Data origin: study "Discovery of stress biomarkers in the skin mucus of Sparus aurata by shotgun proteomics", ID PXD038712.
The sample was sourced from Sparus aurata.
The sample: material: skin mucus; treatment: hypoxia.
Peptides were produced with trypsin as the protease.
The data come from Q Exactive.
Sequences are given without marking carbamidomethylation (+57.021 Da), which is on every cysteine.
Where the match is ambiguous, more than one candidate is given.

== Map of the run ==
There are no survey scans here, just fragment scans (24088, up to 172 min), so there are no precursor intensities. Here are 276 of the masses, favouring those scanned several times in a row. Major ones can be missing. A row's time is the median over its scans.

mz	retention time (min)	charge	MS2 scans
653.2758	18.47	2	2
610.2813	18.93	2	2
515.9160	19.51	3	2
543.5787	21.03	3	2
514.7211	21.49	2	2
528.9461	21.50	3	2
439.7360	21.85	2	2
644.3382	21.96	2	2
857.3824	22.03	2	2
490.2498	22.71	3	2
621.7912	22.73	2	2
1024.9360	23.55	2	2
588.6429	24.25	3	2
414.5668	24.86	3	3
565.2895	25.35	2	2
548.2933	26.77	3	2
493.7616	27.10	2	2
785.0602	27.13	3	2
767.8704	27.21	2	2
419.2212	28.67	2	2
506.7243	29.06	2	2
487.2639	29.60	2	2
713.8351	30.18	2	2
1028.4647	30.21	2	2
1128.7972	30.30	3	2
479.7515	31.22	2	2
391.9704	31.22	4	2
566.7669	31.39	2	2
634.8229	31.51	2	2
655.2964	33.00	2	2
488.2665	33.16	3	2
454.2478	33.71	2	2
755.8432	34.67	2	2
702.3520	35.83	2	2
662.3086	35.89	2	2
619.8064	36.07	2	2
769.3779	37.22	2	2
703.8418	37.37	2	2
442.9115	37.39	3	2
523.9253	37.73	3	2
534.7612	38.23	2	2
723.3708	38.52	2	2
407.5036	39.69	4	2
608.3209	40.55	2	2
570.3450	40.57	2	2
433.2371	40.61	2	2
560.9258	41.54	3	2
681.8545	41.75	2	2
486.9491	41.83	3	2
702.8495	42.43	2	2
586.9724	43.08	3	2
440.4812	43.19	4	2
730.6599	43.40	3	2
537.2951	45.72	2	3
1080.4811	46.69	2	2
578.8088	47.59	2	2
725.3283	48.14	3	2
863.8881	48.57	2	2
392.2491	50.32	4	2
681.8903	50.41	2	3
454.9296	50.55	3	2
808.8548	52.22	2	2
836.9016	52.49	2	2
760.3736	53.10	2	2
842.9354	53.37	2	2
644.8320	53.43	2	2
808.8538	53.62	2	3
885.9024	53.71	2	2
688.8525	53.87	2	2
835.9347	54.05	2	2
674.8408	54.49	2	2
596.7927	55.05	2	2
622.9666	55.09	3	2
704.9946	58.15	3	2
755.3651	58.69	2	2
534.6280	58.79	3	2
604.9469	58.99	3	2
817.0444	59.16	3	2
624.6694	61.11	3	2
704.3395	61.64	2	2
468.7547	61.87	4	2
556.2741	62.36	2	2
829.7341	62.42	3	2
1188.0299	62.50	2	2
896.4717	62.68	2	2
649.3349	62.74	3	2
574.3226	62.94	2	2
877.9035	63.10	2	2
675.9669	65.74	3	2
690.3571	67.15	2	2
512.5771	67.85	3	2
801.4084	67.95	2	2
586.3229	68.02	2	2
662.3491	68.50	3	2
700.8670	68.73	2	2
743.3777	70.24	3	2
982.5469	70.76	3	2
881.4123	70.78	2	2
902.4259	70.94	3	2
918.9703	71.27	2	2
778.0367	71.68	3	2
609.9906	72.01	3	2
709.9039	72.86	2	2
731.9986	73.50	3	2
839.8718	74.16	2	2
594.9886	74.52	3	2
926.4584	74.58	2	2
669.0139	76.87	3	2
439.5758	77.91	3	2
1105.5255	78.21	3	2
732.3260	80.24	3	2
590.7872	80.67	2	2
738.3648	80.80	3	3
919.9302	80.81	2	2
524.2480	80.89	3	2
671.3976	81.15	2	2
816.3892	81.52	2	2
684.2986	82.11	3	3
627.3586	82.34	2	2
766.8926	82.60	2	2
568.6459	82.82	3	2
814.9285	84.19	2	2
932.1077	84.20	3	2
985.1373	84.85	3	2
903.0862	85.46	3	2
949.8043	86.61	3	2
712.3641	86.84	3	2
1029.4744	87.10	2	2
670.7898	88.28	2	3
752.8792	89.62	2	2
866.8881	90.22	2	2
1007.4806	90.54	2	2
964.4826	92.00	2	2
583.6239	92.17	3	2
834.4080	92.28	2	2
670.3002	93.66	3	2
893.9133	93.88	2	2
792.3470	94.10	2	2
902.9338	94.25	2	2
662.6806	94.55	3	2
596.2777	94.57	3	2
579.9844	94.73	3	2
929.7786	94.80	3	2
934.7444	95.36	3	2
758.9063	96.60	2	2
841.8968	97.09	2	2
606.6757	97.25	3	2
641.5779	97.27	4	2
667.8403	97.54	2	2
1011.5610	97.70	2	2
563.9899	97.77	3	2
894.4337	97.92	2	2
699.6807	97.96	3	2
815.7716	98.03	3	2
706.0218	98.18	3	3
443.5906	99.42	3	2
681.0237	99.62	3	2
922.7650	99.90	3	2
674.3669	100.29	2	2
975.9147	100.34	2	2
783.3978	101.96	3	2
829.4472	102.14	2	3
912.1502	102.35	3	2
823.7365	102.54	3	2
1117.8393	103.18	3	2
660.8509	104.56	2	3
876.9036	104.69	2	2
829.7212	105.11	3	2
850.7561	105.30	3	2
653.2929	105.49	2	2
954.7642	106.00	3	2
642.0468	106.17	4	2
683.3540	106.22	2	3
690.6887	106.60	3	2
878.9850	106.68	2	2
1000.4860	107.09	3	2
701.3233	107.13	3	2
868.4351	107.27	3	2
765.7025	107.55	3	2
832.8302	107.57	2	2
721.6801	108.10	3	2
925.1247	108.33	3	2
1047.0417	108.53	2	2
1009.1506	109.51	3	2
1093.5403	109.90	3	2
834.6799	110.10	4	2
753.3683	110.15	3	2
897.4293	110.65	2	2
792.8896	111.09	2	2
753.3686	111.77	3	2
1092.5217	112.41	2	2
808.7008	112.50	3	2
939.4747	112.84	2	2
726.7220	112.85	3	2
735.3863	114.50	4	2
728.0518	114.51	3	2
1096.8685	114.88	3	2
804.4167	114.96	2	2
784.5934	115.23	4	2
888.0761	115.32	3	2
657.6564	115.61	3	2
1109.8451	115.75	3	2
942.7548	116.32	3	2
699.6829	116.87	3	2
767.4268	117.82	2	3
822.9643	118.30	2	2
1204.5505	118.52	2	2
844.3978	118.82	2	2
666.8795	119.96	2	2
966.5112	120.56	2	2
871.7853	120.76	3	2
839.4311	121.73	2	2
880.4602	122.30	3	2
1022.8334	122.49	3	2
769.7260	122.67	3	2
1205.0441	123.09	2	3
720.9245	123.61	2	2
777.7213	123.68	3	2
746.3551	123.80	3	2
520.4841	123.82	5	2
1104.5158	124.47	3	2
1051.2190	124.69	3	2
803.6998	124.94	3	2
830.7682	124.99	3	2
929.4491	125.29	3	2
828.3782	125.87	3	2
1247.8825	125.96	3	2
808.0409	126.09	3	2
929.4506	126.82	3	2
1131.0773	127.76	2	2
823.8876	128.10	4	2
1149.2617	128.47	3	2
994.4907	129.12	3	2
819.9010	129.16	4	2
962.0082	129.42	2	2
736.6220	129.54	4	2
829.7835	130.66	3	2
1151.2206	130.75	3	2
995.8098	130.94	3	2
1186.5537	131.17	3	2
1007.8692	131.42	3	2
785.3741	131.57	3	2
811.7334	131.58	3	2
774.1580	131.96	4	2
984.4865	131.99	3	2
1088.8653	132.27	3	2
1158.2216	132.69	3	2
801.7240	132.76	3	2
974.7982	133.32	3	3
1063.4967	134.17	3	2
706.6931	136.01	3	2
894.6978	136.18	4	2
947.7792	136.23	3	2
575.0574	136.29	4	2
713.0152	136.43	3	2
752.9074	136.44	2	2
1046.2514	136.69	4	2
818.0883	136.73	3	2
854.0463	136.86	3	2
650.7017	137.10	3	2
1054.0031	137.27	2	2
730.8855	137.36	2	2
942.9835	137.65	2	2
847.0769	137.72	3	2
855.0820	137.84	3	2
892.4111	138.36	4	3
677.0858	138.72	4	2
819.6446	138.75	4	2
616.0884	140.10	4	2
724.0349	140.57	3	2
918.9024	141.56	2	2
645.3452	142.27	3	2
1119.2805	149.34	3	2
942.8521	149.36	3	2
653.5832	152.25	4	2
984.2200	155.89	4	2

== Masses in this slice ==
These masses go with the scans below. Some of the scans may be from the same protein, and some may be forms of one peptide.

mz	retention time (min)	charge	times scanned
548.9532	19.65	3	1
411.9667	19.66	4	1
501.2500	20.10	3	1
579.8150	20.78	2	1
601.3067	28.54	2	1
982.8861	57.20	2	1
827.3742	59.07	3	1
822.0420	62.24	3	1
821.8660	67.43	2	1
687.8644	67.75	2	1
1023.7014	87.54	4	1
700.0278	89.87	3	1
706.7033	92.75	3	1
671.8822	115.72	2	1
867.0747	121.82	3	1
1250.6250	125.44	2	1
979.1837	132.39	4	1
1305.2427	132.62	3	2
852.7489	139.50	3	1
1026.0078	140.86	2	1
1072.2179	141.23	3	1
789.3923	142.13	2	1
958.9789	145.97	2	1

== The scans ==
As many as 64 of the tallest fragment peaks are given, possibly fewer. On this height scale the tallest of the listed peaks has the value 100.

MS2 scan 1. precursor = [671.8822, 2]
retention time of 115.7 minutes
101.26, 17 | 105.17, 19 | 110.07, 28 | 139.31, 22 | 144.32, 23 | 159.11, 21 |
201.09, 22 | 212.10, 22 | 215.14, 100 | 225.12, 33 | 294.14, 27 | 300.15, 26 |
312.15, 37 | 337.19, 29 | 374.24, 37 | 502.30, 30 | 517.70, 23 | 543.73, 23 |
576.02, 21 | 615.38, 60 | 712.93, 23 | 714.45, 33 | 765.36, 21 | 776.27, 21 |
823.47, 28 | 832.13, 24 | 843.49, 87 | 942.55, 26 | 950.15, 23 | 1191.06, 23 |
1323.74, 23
Annotated peaks:
374.24: y3 +NLK
502.30: y4 +Q
615.38: y5 +L
714.45: y6 +V
843.49: y7 +E
942.55: y8 +V
225.12: b2-H2O
312.15: b3-H2O
215.14: a2
300.15: int(AVE)
Shortlist:
1. ELSAVEVLQNLK (confidence 0.99)

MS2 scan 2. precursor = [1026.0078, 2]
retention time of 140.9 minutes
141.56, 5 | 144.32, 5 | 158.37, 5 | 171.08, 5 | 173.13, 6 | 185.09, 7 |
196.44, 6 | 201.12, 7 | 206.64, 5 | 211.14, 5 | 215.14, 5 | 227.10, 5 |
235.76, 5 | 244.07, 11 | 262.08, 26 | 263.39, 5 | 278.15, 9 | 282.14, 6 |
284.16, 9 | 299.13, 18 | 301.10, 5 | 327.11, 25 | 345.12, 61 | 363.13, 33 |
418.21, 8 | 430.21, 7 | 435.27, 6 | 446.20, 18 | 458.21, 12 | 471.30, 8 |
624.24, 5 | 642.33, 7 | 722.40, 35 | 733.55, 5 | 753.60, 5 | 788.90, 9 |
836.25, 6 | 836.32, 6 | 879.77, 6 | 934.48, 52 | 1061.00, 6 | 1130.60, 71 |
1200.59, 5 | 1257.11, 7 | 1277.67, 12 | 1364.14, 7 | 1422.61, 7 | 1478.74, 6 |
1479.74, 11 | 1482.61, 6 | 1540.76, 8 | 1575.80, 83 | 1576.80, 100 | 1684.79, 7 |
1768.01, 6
Annotated peaks:
435.27: y3 +FLR
722.40: y6 +GMV
934.48: y8 +PD
1130.60: y10 +PV
1277.67: y11 +F
1478.74: y13 +SN
1575.80: y14 +P
262.08: b2 +CT
363.13: b3 +T
244.07: b2-H2O
345.12: b3-H2O
458.21: b4-H2O
185.09: int(PS)
211.14: int(LP)
215.14: int(TL)
299.13: int(PSN)
446.20: int(PSNF)
642.33: int(PSNFPV)
1479.74: y13 13C
1576.80: y14 13C
Shortlist:
1. CTTLPSNFPVPDGMVFLR (confidence 0.99)

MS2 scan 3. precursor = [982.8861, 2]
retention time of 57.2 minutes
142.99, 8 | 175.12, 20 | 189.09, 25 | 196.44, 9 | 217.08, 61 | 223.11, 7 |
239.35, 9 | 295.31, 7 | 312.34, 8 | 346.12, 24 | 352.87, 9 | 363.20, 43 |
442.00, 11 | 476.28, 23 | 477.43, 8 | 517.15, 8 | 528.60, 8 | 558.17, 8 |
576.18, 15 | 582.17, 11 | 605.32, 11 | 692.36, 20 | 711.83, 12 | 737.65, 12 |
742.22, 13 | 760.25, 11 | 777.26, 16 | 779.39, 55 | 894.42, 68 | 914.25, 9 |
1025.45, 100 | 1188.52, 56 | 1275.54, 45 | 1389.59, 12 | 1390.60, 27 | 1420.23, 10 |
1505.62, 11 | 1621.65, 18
Annotated peaks:
175.12: y1 +R
363.20: y3 +TS
476.28: y4 +I
605.32: y5 +E
692.36: y6 +S
779.39: y7 +S
894.42: y8 +D
1025.45: y9 +M
1188.52: y10 +Y
1275.54: y11 +S
1389.59: y12 +N
217.08: b2 +SE
346.12: b3 +E
576.18: b5 +DD
777.26: b7 +NS
189.09: a2
Shortlist:
1. SEEDDNSYMDSSEITSR (confidence 0.99)

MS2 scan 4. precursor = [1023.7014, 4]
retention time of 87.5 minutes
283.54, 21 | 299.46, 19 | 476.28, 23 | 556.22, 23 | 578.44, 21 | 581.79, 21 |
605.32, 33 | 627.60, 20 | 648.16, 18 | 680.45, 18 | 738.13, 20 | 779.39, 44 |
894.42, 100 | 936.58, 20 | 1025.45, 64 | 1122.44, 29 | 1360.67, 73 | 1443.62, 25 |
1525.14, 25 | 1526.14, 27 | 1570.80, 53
Against scan 3, the neutral mass is about 2127.02 Da heavier. Shared peaks include that scan's y4, y5, y7, y8 and y9.
Annotated peaks:
476.28: y4
605.32: y5 +E
779.39: y7 +SS
894.42: y8 +D
1025.45: y9 +M
1443.62: b25-H2O++
1525.14: b26-H2O++
Shortlist:
1. EMENQLADRNEESLQLARSEEDDNSYMDSSEITSR (confidence 0.60)

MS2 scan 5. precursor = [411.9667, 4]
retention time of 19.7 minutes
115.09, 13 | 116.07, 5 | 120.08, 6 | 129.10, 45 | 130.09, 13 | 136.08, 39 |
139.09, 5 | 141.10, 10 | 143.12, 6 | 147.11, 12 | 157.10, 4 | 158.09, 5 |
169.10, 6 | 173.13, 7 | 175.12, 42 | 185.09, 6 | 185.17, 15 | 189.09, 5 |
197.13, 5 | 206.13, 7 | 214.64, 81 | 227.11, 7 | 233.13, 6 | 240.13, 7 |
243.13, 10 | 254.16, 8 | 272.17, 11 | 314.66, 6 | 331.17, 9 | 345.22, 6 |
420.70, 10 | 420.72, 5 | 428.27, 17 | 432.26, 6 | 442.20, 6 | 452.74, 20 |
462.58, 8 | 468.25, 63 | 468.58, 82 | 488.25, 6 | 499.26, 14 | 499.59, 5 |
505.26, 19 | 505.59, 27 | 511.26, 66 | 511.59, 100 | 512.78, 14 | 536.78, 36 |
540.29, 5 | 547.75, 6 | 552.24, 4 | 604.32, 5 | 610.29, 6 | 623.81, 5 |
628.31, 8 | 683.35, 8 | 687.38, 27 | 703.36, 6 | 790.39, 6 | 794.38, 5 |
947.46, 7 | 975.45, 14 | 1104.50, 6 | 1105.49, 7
Annotated peaks:
175.12: y1 +R
428.27: y3 +PR
214.64: y3++
452.74: y7++
488.25: y8++ +A
536.78: y9++ +P
468.25: y12+++ +SSR
511.26: y13+++ +E
243.13: b2 +LE
158.09: y1-NH3
206.13: y3-NH3++
540.29: y4-NH3
790.39: y6-NH3
331.17: int(SSR)
136.08: imm. Y
468.58: y12+++ 13C
511.59: y13+++ 13C
Shortlist:
1. LESSRPAPSYEPRR (confidence 0.99)

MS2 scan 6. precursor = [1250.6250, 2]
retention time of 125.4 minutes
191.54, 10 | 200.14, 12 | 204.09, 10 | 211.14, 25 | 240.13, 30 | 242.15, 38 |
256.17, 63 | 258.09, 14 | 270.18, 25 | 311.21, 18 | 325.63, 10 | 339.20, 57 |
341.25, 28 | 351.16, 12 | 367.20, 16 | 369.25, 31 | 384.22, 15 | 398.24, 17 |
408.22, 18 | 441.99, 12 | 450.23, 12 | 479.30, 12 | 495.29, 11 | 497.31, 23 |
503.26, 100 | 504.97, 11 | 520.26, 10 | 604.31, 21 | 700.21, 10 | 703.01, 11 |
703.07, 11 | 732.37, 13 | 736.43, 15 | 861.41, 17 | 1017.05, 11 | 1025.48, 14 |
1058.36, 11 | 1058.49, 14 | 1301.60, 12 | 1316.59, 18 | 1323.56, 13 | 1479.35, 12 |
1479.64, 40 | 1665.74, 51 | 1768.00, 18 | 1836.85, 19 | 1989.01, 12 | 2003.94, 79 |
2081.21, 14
Annotated peaks:
503.26: y4
604.31: y5 +T
732.37: y6 +Q
861.41: y7 +E
1316.59: y10 +EYY
1479.64: y11 +Y
1665.74: y13 +SV
2003.94: y17
256.17: b3 +VGV
369.25: b4 +L
497.31: b5 +Q
736.43: b8 +PAA
479.30: b5-H2O
341.25: a4
240.13: int(PAA)
242.15: int(LQ)
258.09: int(PC)
270.18: int(GVL)
339.20: int(LQP)
398.24: int(GVLQ)
Shortlist:
1. VGVLQPAAVSVYEYYEQTPCVK (confidence 0.99)

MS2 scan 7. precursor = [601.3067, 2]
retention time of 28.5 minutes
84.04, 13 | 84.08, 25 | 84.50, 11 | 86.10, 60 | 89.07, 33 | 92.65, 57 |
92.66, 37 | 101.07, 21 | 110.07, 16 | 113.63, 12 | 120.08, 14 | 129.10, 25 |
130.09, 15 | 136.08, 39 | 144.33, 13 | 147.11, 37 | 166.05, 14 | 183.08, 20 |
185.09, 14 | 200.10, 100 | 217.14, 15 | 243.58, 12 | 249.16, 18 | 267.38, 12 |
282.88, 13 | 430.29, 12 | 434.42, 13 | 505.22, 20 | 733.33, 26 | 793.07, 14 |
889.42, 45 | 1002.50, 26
Annotated peaks:
147.11: y1 +K
505.22: y5
733.33: y7 +VE
889.42: y9 +GV
1002.50: y10 +I
200.10: b2 +AQ
129.10: y1-H2O
130.09: y1-NH3
183.08: b2-NH3
84.04: imm. E-H2O
84.08: imm. K-NH3
86.10: imm. L/I
101.07: imm. Q
Shortlist:
1. AQIGVVEGGDEK (confidence 0.90)

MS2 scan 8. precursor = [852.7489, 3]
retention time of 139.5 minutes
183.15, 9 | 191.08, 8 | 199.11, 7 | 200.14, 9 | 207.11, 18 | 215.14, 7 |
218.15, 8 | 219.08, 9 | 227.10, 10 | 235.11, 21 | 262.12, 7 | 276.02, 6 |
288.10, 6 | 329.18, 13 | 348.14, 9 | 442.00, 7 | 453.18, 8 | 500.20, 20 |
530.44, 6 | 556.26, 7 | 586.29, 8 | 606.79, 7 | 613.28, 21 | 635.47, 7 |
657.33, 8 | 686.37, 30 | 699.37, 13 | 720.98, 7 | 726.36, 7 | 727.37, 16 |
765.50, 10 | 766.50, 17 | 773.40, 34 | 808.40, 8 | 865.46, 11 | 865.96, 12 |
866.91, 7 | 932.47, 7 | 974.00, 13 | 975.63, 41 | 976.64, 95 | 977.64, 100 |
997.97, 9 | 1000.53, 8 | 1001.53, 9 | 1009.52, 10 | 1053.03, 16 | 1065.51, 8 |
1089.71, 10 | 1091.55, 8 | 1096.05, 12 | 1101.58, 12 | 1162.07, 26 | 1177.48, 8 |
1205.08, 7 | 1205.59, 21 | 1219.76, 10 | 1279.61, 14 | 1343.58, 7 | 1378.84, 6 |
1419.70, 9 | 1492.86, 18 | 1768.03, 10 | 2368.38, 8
Annotated peaks:
218.15: y2 +AK
686.37: y6
773.40: y7 +S
1000.53: y9 +NI
1101.58: y10 +T
865.46: y15++
1096.05: y20++
1205.08: y22++ +SM
235.11: b2 +FS
453.18: b4 +MS
200.14: y2-H2O
329.18: y3-H2O
348.14: b3-H2O
207.11: a2
865.96: y15++ 13C
1001.53: y9 13C
Shortlist:
1. FSMSSATDMRDLLTNISPELEAK (confidence 0.99)

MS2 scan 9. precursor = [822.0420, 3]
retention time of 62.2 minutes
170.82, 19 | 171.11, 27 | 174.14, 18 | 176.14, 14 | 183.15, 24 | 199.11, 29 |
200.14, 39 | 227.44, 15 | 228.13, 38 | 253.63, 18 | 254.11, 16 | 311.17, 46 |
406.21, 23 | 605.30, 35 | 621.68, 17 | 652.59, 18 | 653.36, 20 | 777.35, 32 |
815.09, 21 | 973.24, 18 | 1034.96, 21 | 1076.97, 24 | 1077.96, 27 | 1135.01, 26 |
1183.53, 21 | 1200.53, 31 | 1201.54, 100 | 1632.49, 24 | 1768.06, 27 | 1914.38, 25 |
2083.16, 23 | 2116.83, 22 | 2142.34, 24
Annotated peaks:
406.21: y3 +CVK
605.30: y6 +GAA
777.35: y8 +GD
1076.97: y19++
199.11: b2 +TP
171.11: a2
Shortlist:
1. TPLSYSCETRSEYIGDGAACVK (confidence 0.60)

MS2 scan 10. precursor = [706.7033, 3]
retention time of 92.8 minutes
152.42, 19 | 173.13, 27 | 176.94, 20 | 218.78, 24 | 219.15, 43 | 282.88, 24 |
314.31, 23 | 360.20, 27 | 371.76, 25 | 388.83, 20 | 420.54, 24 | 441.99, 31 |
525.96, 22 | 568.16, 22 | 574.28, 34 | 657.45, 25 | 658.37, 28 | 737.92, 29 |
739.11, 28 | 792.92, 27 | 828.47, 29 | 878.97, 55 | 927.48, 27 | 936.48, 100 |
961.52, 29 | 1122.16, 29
Annotated peaks:
360.20: y3 +NAR
792.92: y14++
878.97: y16++ +AT
936.48: y17++ +D
927.48: y17-H2O++
219.15: a2
Shortlist:
1. VFDATTDNARLVLNIDNAR (confidence 0.60)

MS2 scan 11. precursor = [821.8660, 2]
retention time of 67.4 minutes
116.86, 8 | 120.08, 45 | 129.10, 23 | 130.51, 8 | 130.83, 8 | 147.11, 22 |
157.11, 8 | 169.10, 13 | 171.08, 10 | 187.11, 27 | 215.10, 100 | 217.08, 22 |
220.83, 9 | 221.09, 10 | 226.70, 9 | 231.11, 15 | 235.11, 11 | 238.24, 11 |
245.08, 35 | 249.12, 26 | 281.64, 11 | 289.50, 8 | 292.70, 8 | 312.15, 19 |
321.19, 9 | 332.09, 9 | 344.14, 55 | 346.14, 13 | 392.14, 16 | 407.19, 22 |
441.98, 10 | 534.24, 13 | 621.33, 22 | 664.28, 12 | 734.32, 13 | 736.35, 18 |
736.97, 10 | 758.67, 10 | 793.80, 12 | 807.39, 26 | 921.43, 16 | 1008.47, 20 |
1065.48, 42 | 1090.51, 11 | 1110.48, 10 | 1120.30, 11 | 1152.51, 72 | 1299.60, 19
Annotated peaks:
147.11: y1 +K
407.19: y3 +ME
621.33: y5 +TL
736.35: y6 +D
807.39: y7 +A
921.43: y8 +N
1008.47: y9 +S
1065.48: y10 +G
1152.51: y11 +S
1299.60: y12 +F
215.10: b2 +VD
344.14: b3 +E
129.10: y1-H2O
187.11: a2
217.08: int(DT)
235.11: int(FS)
245.08: int(DE)
392.14: int(DEF)
120.08: imm. F
Shortlist:
1. VDEFSGSNADTLMEK (confidence 0.99)

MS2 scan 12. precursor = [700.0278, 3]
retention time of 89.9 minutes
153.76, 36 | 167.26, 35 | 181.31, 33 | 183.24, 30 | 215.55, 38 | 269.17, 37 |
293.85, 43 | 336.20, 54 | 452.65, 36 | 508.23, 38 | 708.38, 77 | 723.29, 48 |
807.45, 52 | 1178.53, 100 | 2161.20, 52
Annotated peaks:
723.29: y6
1178.53: y11
336.20: b3 +VHV
708.38: b6 +LVC
807.45: b7 +V
Shortlist:
1. VHVLVCVIPASTVSQMDDK (confidence 0.90)

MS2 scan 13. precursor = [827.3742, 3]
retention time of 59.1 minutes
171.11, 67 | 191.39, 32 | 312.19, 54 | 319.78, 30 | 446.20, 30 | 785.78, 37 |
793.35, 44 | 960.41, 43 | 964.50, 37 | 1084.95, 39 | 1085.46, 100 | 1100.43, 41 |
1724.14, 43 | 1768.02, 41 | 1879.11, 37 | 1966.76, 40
Annotated peaks:
793.35: y8
1084.95: y19++
312.19: b3 +TPL
171.11: a2
Shortlist:
1. TPLSYSCETRSEYIGDGSACVK (confidence 0.60)

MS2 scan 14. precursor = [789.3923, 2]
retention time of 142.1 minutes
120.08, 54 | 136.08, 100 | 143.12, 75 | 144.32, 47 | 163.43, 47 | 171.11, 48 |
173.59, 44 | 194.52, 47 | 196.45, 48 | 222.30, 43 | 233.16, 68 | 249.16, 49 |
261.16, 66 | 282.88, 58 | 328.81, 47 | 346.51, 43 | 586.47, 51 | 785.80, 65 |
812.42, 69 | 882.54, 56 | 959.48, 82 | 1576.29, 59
Annotated peaks:
812.42: y8
959.48: y9 +F
171.11: b2 +GL
143.12: a2
120.08: imm. F
136.08: imm. Y
Shortlist:
1. GLGDYIFSFASTATK (confidence 0.60)

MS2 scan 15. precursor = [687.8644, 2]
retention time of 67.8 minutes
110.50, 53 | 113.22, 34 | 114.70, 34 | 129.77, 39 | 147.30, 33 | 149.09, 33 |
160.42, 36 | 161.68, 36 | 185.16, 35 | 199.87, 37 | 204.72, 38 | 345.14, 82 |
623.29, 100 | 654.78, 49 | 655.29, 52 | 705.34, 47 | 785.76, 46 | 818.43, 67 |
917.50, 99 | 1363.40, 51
Annotated peaks:
705.34: y7
818.43: y8 +I
917.50: y9 +V
345.14: b3 +TNE
Shortlist:
1. TNEIVILSGEGSR (confidence 0.90)

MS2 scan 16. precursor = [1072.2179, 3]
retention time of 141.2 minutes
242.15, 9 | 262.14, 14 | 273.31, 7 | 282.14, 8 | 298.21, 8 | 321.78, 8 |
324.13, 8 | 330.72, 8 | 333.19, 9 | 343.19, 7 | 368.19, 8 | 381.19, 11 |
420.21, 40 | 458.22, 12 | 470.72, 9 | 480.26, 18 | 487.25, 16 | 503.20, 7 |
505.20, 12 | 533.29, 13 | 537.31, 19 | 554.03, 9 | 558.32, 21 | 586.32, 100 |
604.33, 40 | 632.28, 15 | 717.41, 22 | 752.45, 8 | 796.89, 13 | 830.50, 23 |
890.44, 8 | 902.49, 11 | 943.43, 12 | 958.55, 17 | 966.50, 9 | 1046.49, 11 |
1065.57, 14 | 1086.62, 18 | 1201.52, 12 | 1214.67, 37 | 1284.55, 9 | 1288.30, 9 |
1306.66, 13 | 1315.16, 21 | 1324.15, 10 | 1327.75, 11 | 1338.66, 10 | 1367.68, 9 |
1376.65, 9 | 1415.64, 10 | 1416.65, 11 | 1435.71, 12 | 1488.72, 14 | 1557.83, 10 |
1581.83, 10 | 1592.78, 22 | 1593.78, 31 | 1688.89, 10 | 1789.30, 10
Annotated peaks:
262.14: y2 +DK
420.21: y4 +SA
533.29: y5 +L
604.33: y6 +A
717.41: y7 +L
830.50: y8 +I
958.55: y9 +Q
1086.62: y10 +Q
1214.67: y11 +Q
1327.75: y12 +I
1557.83: y14 +ET
1315.16: y23++
487.25: b5
586.32: b6 +V
966.50: b9 +PPW
1065.57: b10 +V
1306.66: y23-NH3++
558.32: a6
242.15: int(IQ)
298.21: int(ILA)
343.19: int(TIQ)
381.19: int(PPW)
480.26: int(VPPW)
Shortlist:
1. KSEAAVPPWVGYNEEETIQQQILALSADK (confidence 0.99)

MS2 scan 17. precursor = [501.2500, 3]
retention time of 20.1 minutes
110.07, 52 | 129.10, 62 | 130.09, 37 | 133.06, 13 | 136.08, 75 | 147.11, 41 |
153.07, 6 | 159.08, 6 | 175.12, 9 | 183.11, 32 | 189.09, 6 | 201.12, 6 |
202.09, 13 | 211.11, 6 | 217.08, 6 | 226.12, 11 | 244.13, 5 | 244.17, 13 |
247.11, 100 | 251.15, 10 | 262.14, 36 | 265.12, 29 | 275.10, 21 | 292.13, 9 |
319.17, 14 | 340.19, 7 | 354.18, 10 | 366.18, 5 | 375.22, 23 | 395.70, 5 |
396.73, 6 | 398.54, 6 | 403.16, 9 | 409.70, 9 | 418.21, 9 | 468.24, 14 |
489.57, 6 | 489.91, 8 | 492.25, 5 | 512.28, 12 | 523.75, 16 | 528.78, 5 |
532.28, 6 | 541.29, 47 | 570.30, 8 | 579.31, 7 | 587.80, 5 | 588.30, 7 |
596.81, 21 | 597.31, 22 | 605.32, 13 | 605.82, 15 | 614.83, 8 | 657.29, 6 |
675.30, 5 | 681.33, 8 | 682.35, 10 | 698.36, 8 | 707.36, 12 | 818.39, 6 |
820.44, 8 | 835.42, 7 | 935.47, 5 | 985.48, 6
Annotated peaks:
147.11: y1 +K
262.14: y2 +D
375.22: y3 +L
512.28: y4 +H
541.29: y9++
605.32: y10++ +Q
129.10: y1-H2O
130.09: y1-NH3
244.13: y2-H2O
532.28: y9-H2O++
596.81: y10-NH3++
275.10: b2-H2O
403.16: b3-H2O
265.12: a2
251.15: int(HL)
292.13: int(YQ)
366.18: int(EVH)
110.07: imm. H
136.08: imm. Y
597.31: y10-NH3++ 13C
605.82: y10++ 13C
Shortlist:
1. EYQGQREVHLDK (confidence 0.99)

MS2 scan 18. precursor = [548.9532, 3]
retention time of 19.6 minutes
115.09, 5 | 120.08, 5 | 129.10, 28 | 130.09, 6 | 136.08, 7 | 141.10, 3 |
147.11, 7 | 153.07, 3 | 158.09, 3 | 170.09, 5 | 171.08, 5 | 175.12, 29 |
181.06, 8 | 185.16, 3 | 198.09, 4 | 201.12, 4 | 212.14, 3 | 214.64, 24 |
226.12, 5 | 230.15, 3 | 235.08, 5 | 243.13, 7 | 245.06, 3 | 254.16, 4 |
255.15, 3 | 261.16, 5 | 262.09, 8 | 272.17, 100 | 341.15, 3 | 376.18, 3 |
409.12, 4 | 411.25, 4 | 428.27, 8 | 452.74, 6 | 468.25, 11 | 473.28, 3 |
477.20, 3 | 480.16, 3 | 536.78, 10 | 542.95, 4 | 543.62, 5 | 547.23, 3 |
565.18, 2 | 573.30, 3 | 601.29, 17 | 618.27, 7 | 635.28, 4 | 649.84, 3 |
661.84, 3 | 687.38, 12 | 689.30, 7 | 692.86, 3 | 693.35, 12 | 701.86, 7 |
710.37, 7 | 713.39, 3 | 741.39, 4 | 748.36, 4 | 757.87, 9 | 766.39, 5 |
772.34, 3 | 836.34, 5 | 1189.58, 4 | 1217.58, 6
Same neutral mass as scan 5, in a different charge state and at about the same time. The peaks in common include scan 5's b2, y1, y3, y3++, y7++, y9++ and y12+++.
Annotated peaks:
175.12: y1 +R
428.27: y3 +PR
214.64: y3++
452.74: y7++
536.78: y9++ +PA
701.86: y12++ +SSR
468.25: y12+++
766.39: y13++ +E
243.13: b2 +LE
573.30: b5 +SSR
741.39: b7 +PA
1217.58: b11
158.09: y1-NH3
411.25: y3-NH3
649.84: y11-NH3++
692.86: y12-H2O++
693.35: y12-NH3++
757.87: y13-NH3++
713.39: a7
1189.58: a11
542.95: precursor-H2O+++
477.20: int(PSYE)
136.08: imm. Y
Shortlist:
1. LESSRPAPSYEPRR (confidence 0.90)

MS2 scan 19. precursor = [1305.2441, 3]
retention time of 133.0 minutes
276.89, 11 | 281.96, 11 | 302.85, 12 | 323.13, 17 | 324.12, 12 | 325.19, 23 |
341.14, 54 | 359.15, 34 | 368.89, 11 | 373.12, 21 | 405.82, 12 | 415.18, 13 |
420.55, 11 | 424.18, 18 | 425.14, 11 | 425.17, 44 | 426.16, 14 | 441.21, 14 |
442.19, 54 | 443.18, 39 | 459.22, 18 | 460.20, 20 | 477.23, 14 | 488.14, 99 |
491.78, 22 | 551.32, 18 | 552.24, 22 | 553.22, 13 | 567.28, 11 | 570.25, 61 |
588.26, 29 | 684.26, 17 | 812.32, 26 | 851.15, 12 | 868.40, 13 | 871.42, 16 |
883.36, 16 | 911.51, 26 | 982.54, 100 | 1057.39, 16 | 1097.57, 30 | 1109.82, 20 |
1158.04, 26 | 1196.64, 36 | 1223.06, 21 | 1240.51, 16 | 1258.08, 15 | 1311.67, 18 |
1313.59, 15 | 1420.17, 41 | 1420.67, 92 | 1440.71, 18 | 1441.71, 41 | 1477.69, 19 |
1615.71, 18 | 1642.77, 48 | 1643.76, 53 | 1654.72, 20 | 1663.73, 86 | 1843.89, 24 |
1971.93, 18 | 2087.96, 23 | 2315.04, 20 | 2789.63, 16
Annotated peaks:
551.32: y5
911.51: y8 +GFR
982.54: y9 +A
491.78: y9++
1097.57: y10 +D
1196.64: y11 +V
1311.67: y12 +D
1440.71: y13 +E
1642.77: y15 +SD
871.42: y16++ +V
1971.93: y18 +ET
2315.04: y21 +LDD
1158.04: y21++
1258.08: y23++ +AE
1420.17: y26++ +PVQ
1477.69: y27++ +D
1663.73: y30++ +PCD
359.15: b3 +QTE
460.20: b4 +T
588.26: b5 +Q
1313.59: y24-NH3++
1654.72: y30-H2O++
341.14: b3-H2O
442.19: b4-H2O
443.18: b4-NH3
570.25: b5-H2O
1057.39: b9-H2O
325.19: int(PVQ)
373.12: int(PCD)
488.14: int(PCDD)
684.26: int(PCDDPV)
1420.67: y26++ 13C
1643.76: y15 13C
Shortlist:
1. QTETQPCDDPVQAELDDETVSDEDVDAGFRGLFSK (confidence 0.99)

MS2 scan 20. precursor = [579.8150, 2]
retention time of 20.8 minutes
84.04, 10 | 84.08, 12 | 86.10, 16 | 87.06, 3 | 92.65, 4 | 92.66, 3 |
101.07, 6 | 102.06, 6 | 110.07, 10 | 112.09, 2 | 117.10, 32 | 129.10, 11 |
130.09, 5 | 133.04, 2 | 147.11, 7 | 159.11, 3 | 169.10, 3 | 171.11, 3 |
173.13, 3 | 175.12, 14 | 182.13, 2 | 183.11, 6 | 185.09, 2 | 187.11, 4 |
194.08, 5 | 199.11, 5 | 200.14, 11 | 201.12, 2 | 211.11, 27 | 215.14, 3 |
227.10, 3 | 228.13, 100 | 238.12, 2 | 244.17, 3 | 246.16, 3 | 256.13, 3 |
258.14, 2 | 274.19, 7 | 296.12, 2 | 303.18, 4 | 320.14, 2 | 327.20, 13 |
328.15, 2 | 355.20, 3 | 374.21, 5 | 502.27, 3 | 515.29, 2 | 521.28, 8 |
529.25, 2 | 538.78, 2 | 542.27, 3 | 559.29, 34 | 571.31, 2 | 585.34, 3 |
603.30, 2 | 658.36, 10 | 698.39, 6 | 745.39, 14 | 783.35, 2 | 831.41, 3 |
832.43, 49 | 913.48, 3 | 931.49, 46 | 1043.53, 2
Annotated peaks:
175.12: y1 +R
303.18: y2 +Q
374.21: y3 +A
502.27: y4 +Q
559.29: y5 +G
658.36: y6 +V
745.39: y7 +S
832.43: y8 +S
931.49: y9 +V
228.13: b2 +VQ
327.20: b3 +V
542.27: y5-NH3
913.48: y9-H2O
521.28: y10-H2O++
211.11: b2-NH3
200.14: a2
159.11: int(VS-CO)
169.10: int(VS-H2O)
187.11: int(VS)
84.04: imm. Q-NH3
101.07: imm. Q
112.09: imm. R-NH3
Shortlist:
1. VQVSSVGQAQR (confidence 0.99)

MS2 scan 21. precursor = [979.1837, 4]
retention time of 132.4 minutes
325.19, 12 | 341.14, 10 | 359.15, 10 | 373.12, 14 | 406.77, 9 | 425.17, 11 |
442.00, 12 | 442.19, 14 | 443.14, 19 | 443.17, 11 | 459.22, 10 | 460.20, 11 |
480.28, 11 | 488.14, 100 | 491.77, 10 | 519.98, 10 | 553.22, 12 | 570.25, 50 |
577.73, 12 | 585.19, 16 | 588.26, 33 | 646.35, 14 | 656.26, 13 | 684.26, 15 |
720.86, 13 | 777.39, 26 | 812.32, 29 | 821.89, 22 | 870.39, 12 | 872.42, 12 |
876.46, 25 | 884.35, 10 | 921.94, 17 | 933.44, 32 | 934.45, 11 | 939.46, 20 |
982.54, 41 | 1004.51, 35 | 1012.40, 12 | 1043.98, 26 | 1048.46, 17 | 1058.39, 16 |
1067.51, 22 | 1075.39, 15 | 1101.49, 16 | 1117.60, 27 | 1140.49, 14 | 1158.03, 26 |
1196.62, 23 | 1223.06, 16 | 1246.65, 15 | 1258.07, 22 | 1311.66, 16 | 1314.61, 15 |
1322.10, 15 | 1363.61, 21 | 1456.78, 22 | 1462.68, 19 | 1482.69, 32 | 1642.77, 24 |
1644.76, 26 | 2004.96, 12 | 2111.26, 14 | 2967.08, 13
Same neutral mass as scan 19, at another charge. Recurring here: that scan's b4, b5, y9, y9++, y12, y15, y21++ and y23++.
Annotated peaks:
982.54: y9
491.77: y9++
1311.66: y12 +DVD
720.86: y13++ +E
1642.77: y15 +SD
821.89: y15++
921.94: y17++ +TV
1043.98: y19++ +DE
1101.49: y20++ +D
1158.03: y21++ +L
1258.07: y23++ +AE
1322.10: y24++ +Q
359.15: b3 +QTE
460.20: b4 +T
588.26: b5 +Q
1075.39: b9
341.14: b3-H2O
442.19: b4-H2O
443.17: b4-NH3
570.25: b5-H2O
325.19: int(PVQ)
373.12: int(PCD)
488.14: int(PCDD)
585.19: int(PCDDP)
684.26: int(PCDDPV)
Shortlist:
1. QTETQPCDDPVQAELDDETVSDEDVDAGFRGLFSK (confidence 0.90)

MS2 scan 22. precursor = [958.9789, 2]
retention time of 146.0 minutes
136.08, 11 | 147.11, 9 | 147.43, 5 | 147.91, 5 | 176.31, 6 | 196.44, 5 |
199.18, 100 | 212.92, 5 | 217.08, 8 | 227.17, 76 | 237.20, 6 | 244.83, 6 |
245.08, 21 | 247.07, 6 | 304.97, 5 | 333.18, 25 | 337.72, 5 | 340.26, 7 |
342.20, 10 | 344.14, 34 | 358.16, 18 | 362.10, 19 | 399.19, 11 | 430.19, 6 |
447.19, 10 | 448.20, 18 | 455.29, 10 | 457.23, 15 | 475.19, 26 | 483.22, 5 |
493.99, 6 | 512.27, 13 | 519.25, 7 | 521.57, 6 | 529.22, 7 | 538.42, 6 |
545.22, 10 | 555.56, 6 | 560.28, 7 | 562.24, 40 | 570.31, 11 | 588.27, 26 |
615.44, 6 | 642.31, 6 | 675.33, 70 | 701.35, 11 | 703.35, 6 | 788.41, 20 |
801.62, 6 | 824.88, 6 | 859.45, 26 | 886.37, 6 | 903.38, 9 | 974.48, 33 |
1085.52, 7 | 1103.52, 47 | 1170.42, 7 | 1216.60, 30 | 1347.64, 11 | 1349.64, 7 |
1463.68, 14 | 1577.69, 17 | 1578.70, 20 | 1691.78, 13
Annotated peaks:
147.11: y1 +K
333.18: y3 +GE
448.20: y4 +D
562.24: y5 +N
675.33: y6 +L
788.41: y7 +I
859.45: y8 +A
974.48: y9 +D
1103.52: y10 +E
1216.60: y11 +L
1347.64: y12 +M
1577.69: y14 +DD
227.17: b2 +LL
340.26: b3 +L
455.29: b4 +D
570.31: b5 +D
701.35: b6 +M
430.19: y4-H2O
545.22: y5-NH3
1085.52: y10-H2O
199.18: a2
217.08: int(ED-CO)
245.08: int(ED)
247.07: int(DM)
342.20: int(LLD)
344.14: int(LDD)
358.16: int(LED)
362.10: int(DDM)
457.23: int(LLDD)
475.19: int(LDDM)
1578.70: y14 13C
Shortlist:
1. LLLDDMLEDAILNDGEK (confidence 0.99)

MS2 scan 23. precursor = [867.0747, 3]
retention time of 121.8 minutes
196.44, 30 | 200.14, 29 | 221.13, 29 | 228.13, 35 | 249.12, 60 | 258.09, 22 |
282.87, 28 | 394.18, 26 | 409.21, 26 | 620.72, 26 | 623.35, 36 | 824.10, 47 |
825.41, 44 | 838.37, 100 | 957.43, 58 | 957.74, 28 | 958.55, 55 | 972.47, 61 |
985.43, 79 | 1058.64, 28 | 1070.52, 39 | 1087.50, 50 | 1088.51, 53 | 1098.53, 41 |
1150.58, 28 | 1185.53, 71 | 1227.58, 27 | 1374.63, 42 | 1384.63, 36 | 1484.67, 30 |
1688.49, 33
Annotated peaks:
623.35: y5
825.41: y7 +SD
972.47: y8 +F
1087.50: y9 +D
394.18: b4
838.37: b8
985.43: b9 +F
1098.53: b10 +I
1384.63: b13 +QGT
1484.67: y13-NH3
957.43: a9
1070.52: a10
1088.51: y9 13C
Shortlist:
1. HGAQLSEDFIQGTQDFSDTSFIR (confidence 0.90)

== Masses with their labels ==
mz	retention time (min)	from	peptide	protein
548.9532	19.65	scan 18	LESSRPAPSYEPRR	Complement C3-like (A0A671YQN5)
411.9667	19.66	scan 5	LESSRPAPSYEPRR	Complement C3-like (A0A671YQN5)
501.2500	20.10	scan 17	EYQGQREVHLDK	calpain-2 (U5YQL7)
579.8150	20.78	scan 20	VQVSSVGQAQR	rnaseh2c
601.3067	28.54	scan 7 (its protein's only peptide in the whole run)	AQIGVVEGGDEK	VILL (rests on one peptide)
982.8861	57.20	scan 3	SEEDDNSYMDSSEITSR	Complement C3-like (A0A671YQN5)
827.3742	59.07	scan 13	TPLSYSCETRSEYIGDGSACVK (uncertain)	Complement C3-like (A0A671YQN5), if the peptide is right
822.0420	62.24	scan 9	TPLSYSCETRSEYIGDGAACVK (uncertain)	a variant or close relative of Complement C3-like (A0A671YQN5), if the peptide is right
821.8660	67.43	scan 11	VDEFSGSNADTLMEK	txnb
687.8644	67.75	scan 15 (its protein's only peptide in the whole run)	TNEIVILSGEGSR	FLOT2 (rests on one peptide)
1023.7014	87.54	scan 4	EMENQLADRNEESLQLARSEEDDNSYMDSSEITSR (uncertain)	Complement C3-like (A0A671YQN5), if the peptide is right
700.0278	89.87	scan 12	VHVLVCVIPASTVSQMDDK	Interferon-induced protein 44-like (A0A671TXC7)
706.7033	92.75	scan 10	VFDATTDNARLVLNIDNAR (uncertain)	Keratin 18a, tandem duplicate 1 (A0A671U6B7) (or a close relative), if the peptide is right
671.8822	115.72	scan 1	ELSAVEVLQNLK	Acidic leucine-rich nuclear phosphoprotein 32 family member (A0A671UWX8)
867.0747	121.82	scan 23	HGAQLSEDFIQGTQDFSDTSFIR	AGT
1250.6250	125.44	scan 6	VGVLQPAAVSVYEYYEQTPCVK	Complement C3-like (A0A671YQN5)
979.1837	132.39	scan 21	QTETQPCDDPVQAELDDETVSDEDVDAGFRGLFSK	calpain-2 (U5YQL7)
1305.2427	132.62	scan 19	QTETQPCDDPVQAELDDETVSDEDVDAGFRGLFSK	calpain-2 (U5YQL7)
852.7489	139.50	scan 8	FSMSSATDMRDLLTNISPELEAK	AGT
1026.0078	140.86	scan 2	CTTLPSNFPVPDGMVFLR	Lipoxygenase domain-containing protein (A0A671X1L3)
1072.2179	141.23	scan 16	KSEAAVPPWVGYNEEETIQQQILALSADK	SYAP1
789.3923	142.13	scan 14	GLGDYIFSFASTATK (uncertain)	SYAP1, if the peptide is right
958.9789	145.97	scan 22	LLLDDMLEDAILNDGEK	casp1

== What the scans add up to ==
- Scans 3, 5, 6 and 18: 3 peptides of Complement C3-like (LOC115582874, A0A671YQN5). These scans cover residues 558-571, 742-758 and 1461-1482 of its 1660 residues. Scans 4, 9 and 13 may belong here too.
- Scans 8 and 23: 2 peptides of Angiotensinogen (AGT, A0A671TR53). These scans cover residues 191-213 and 362-384 of its 463 residues.
- Scans 17, 19 and 21: 2 peptides of calpain-2 (U5YQL7). These scans cover residues 436-447 and 503-537 of its 697 residues.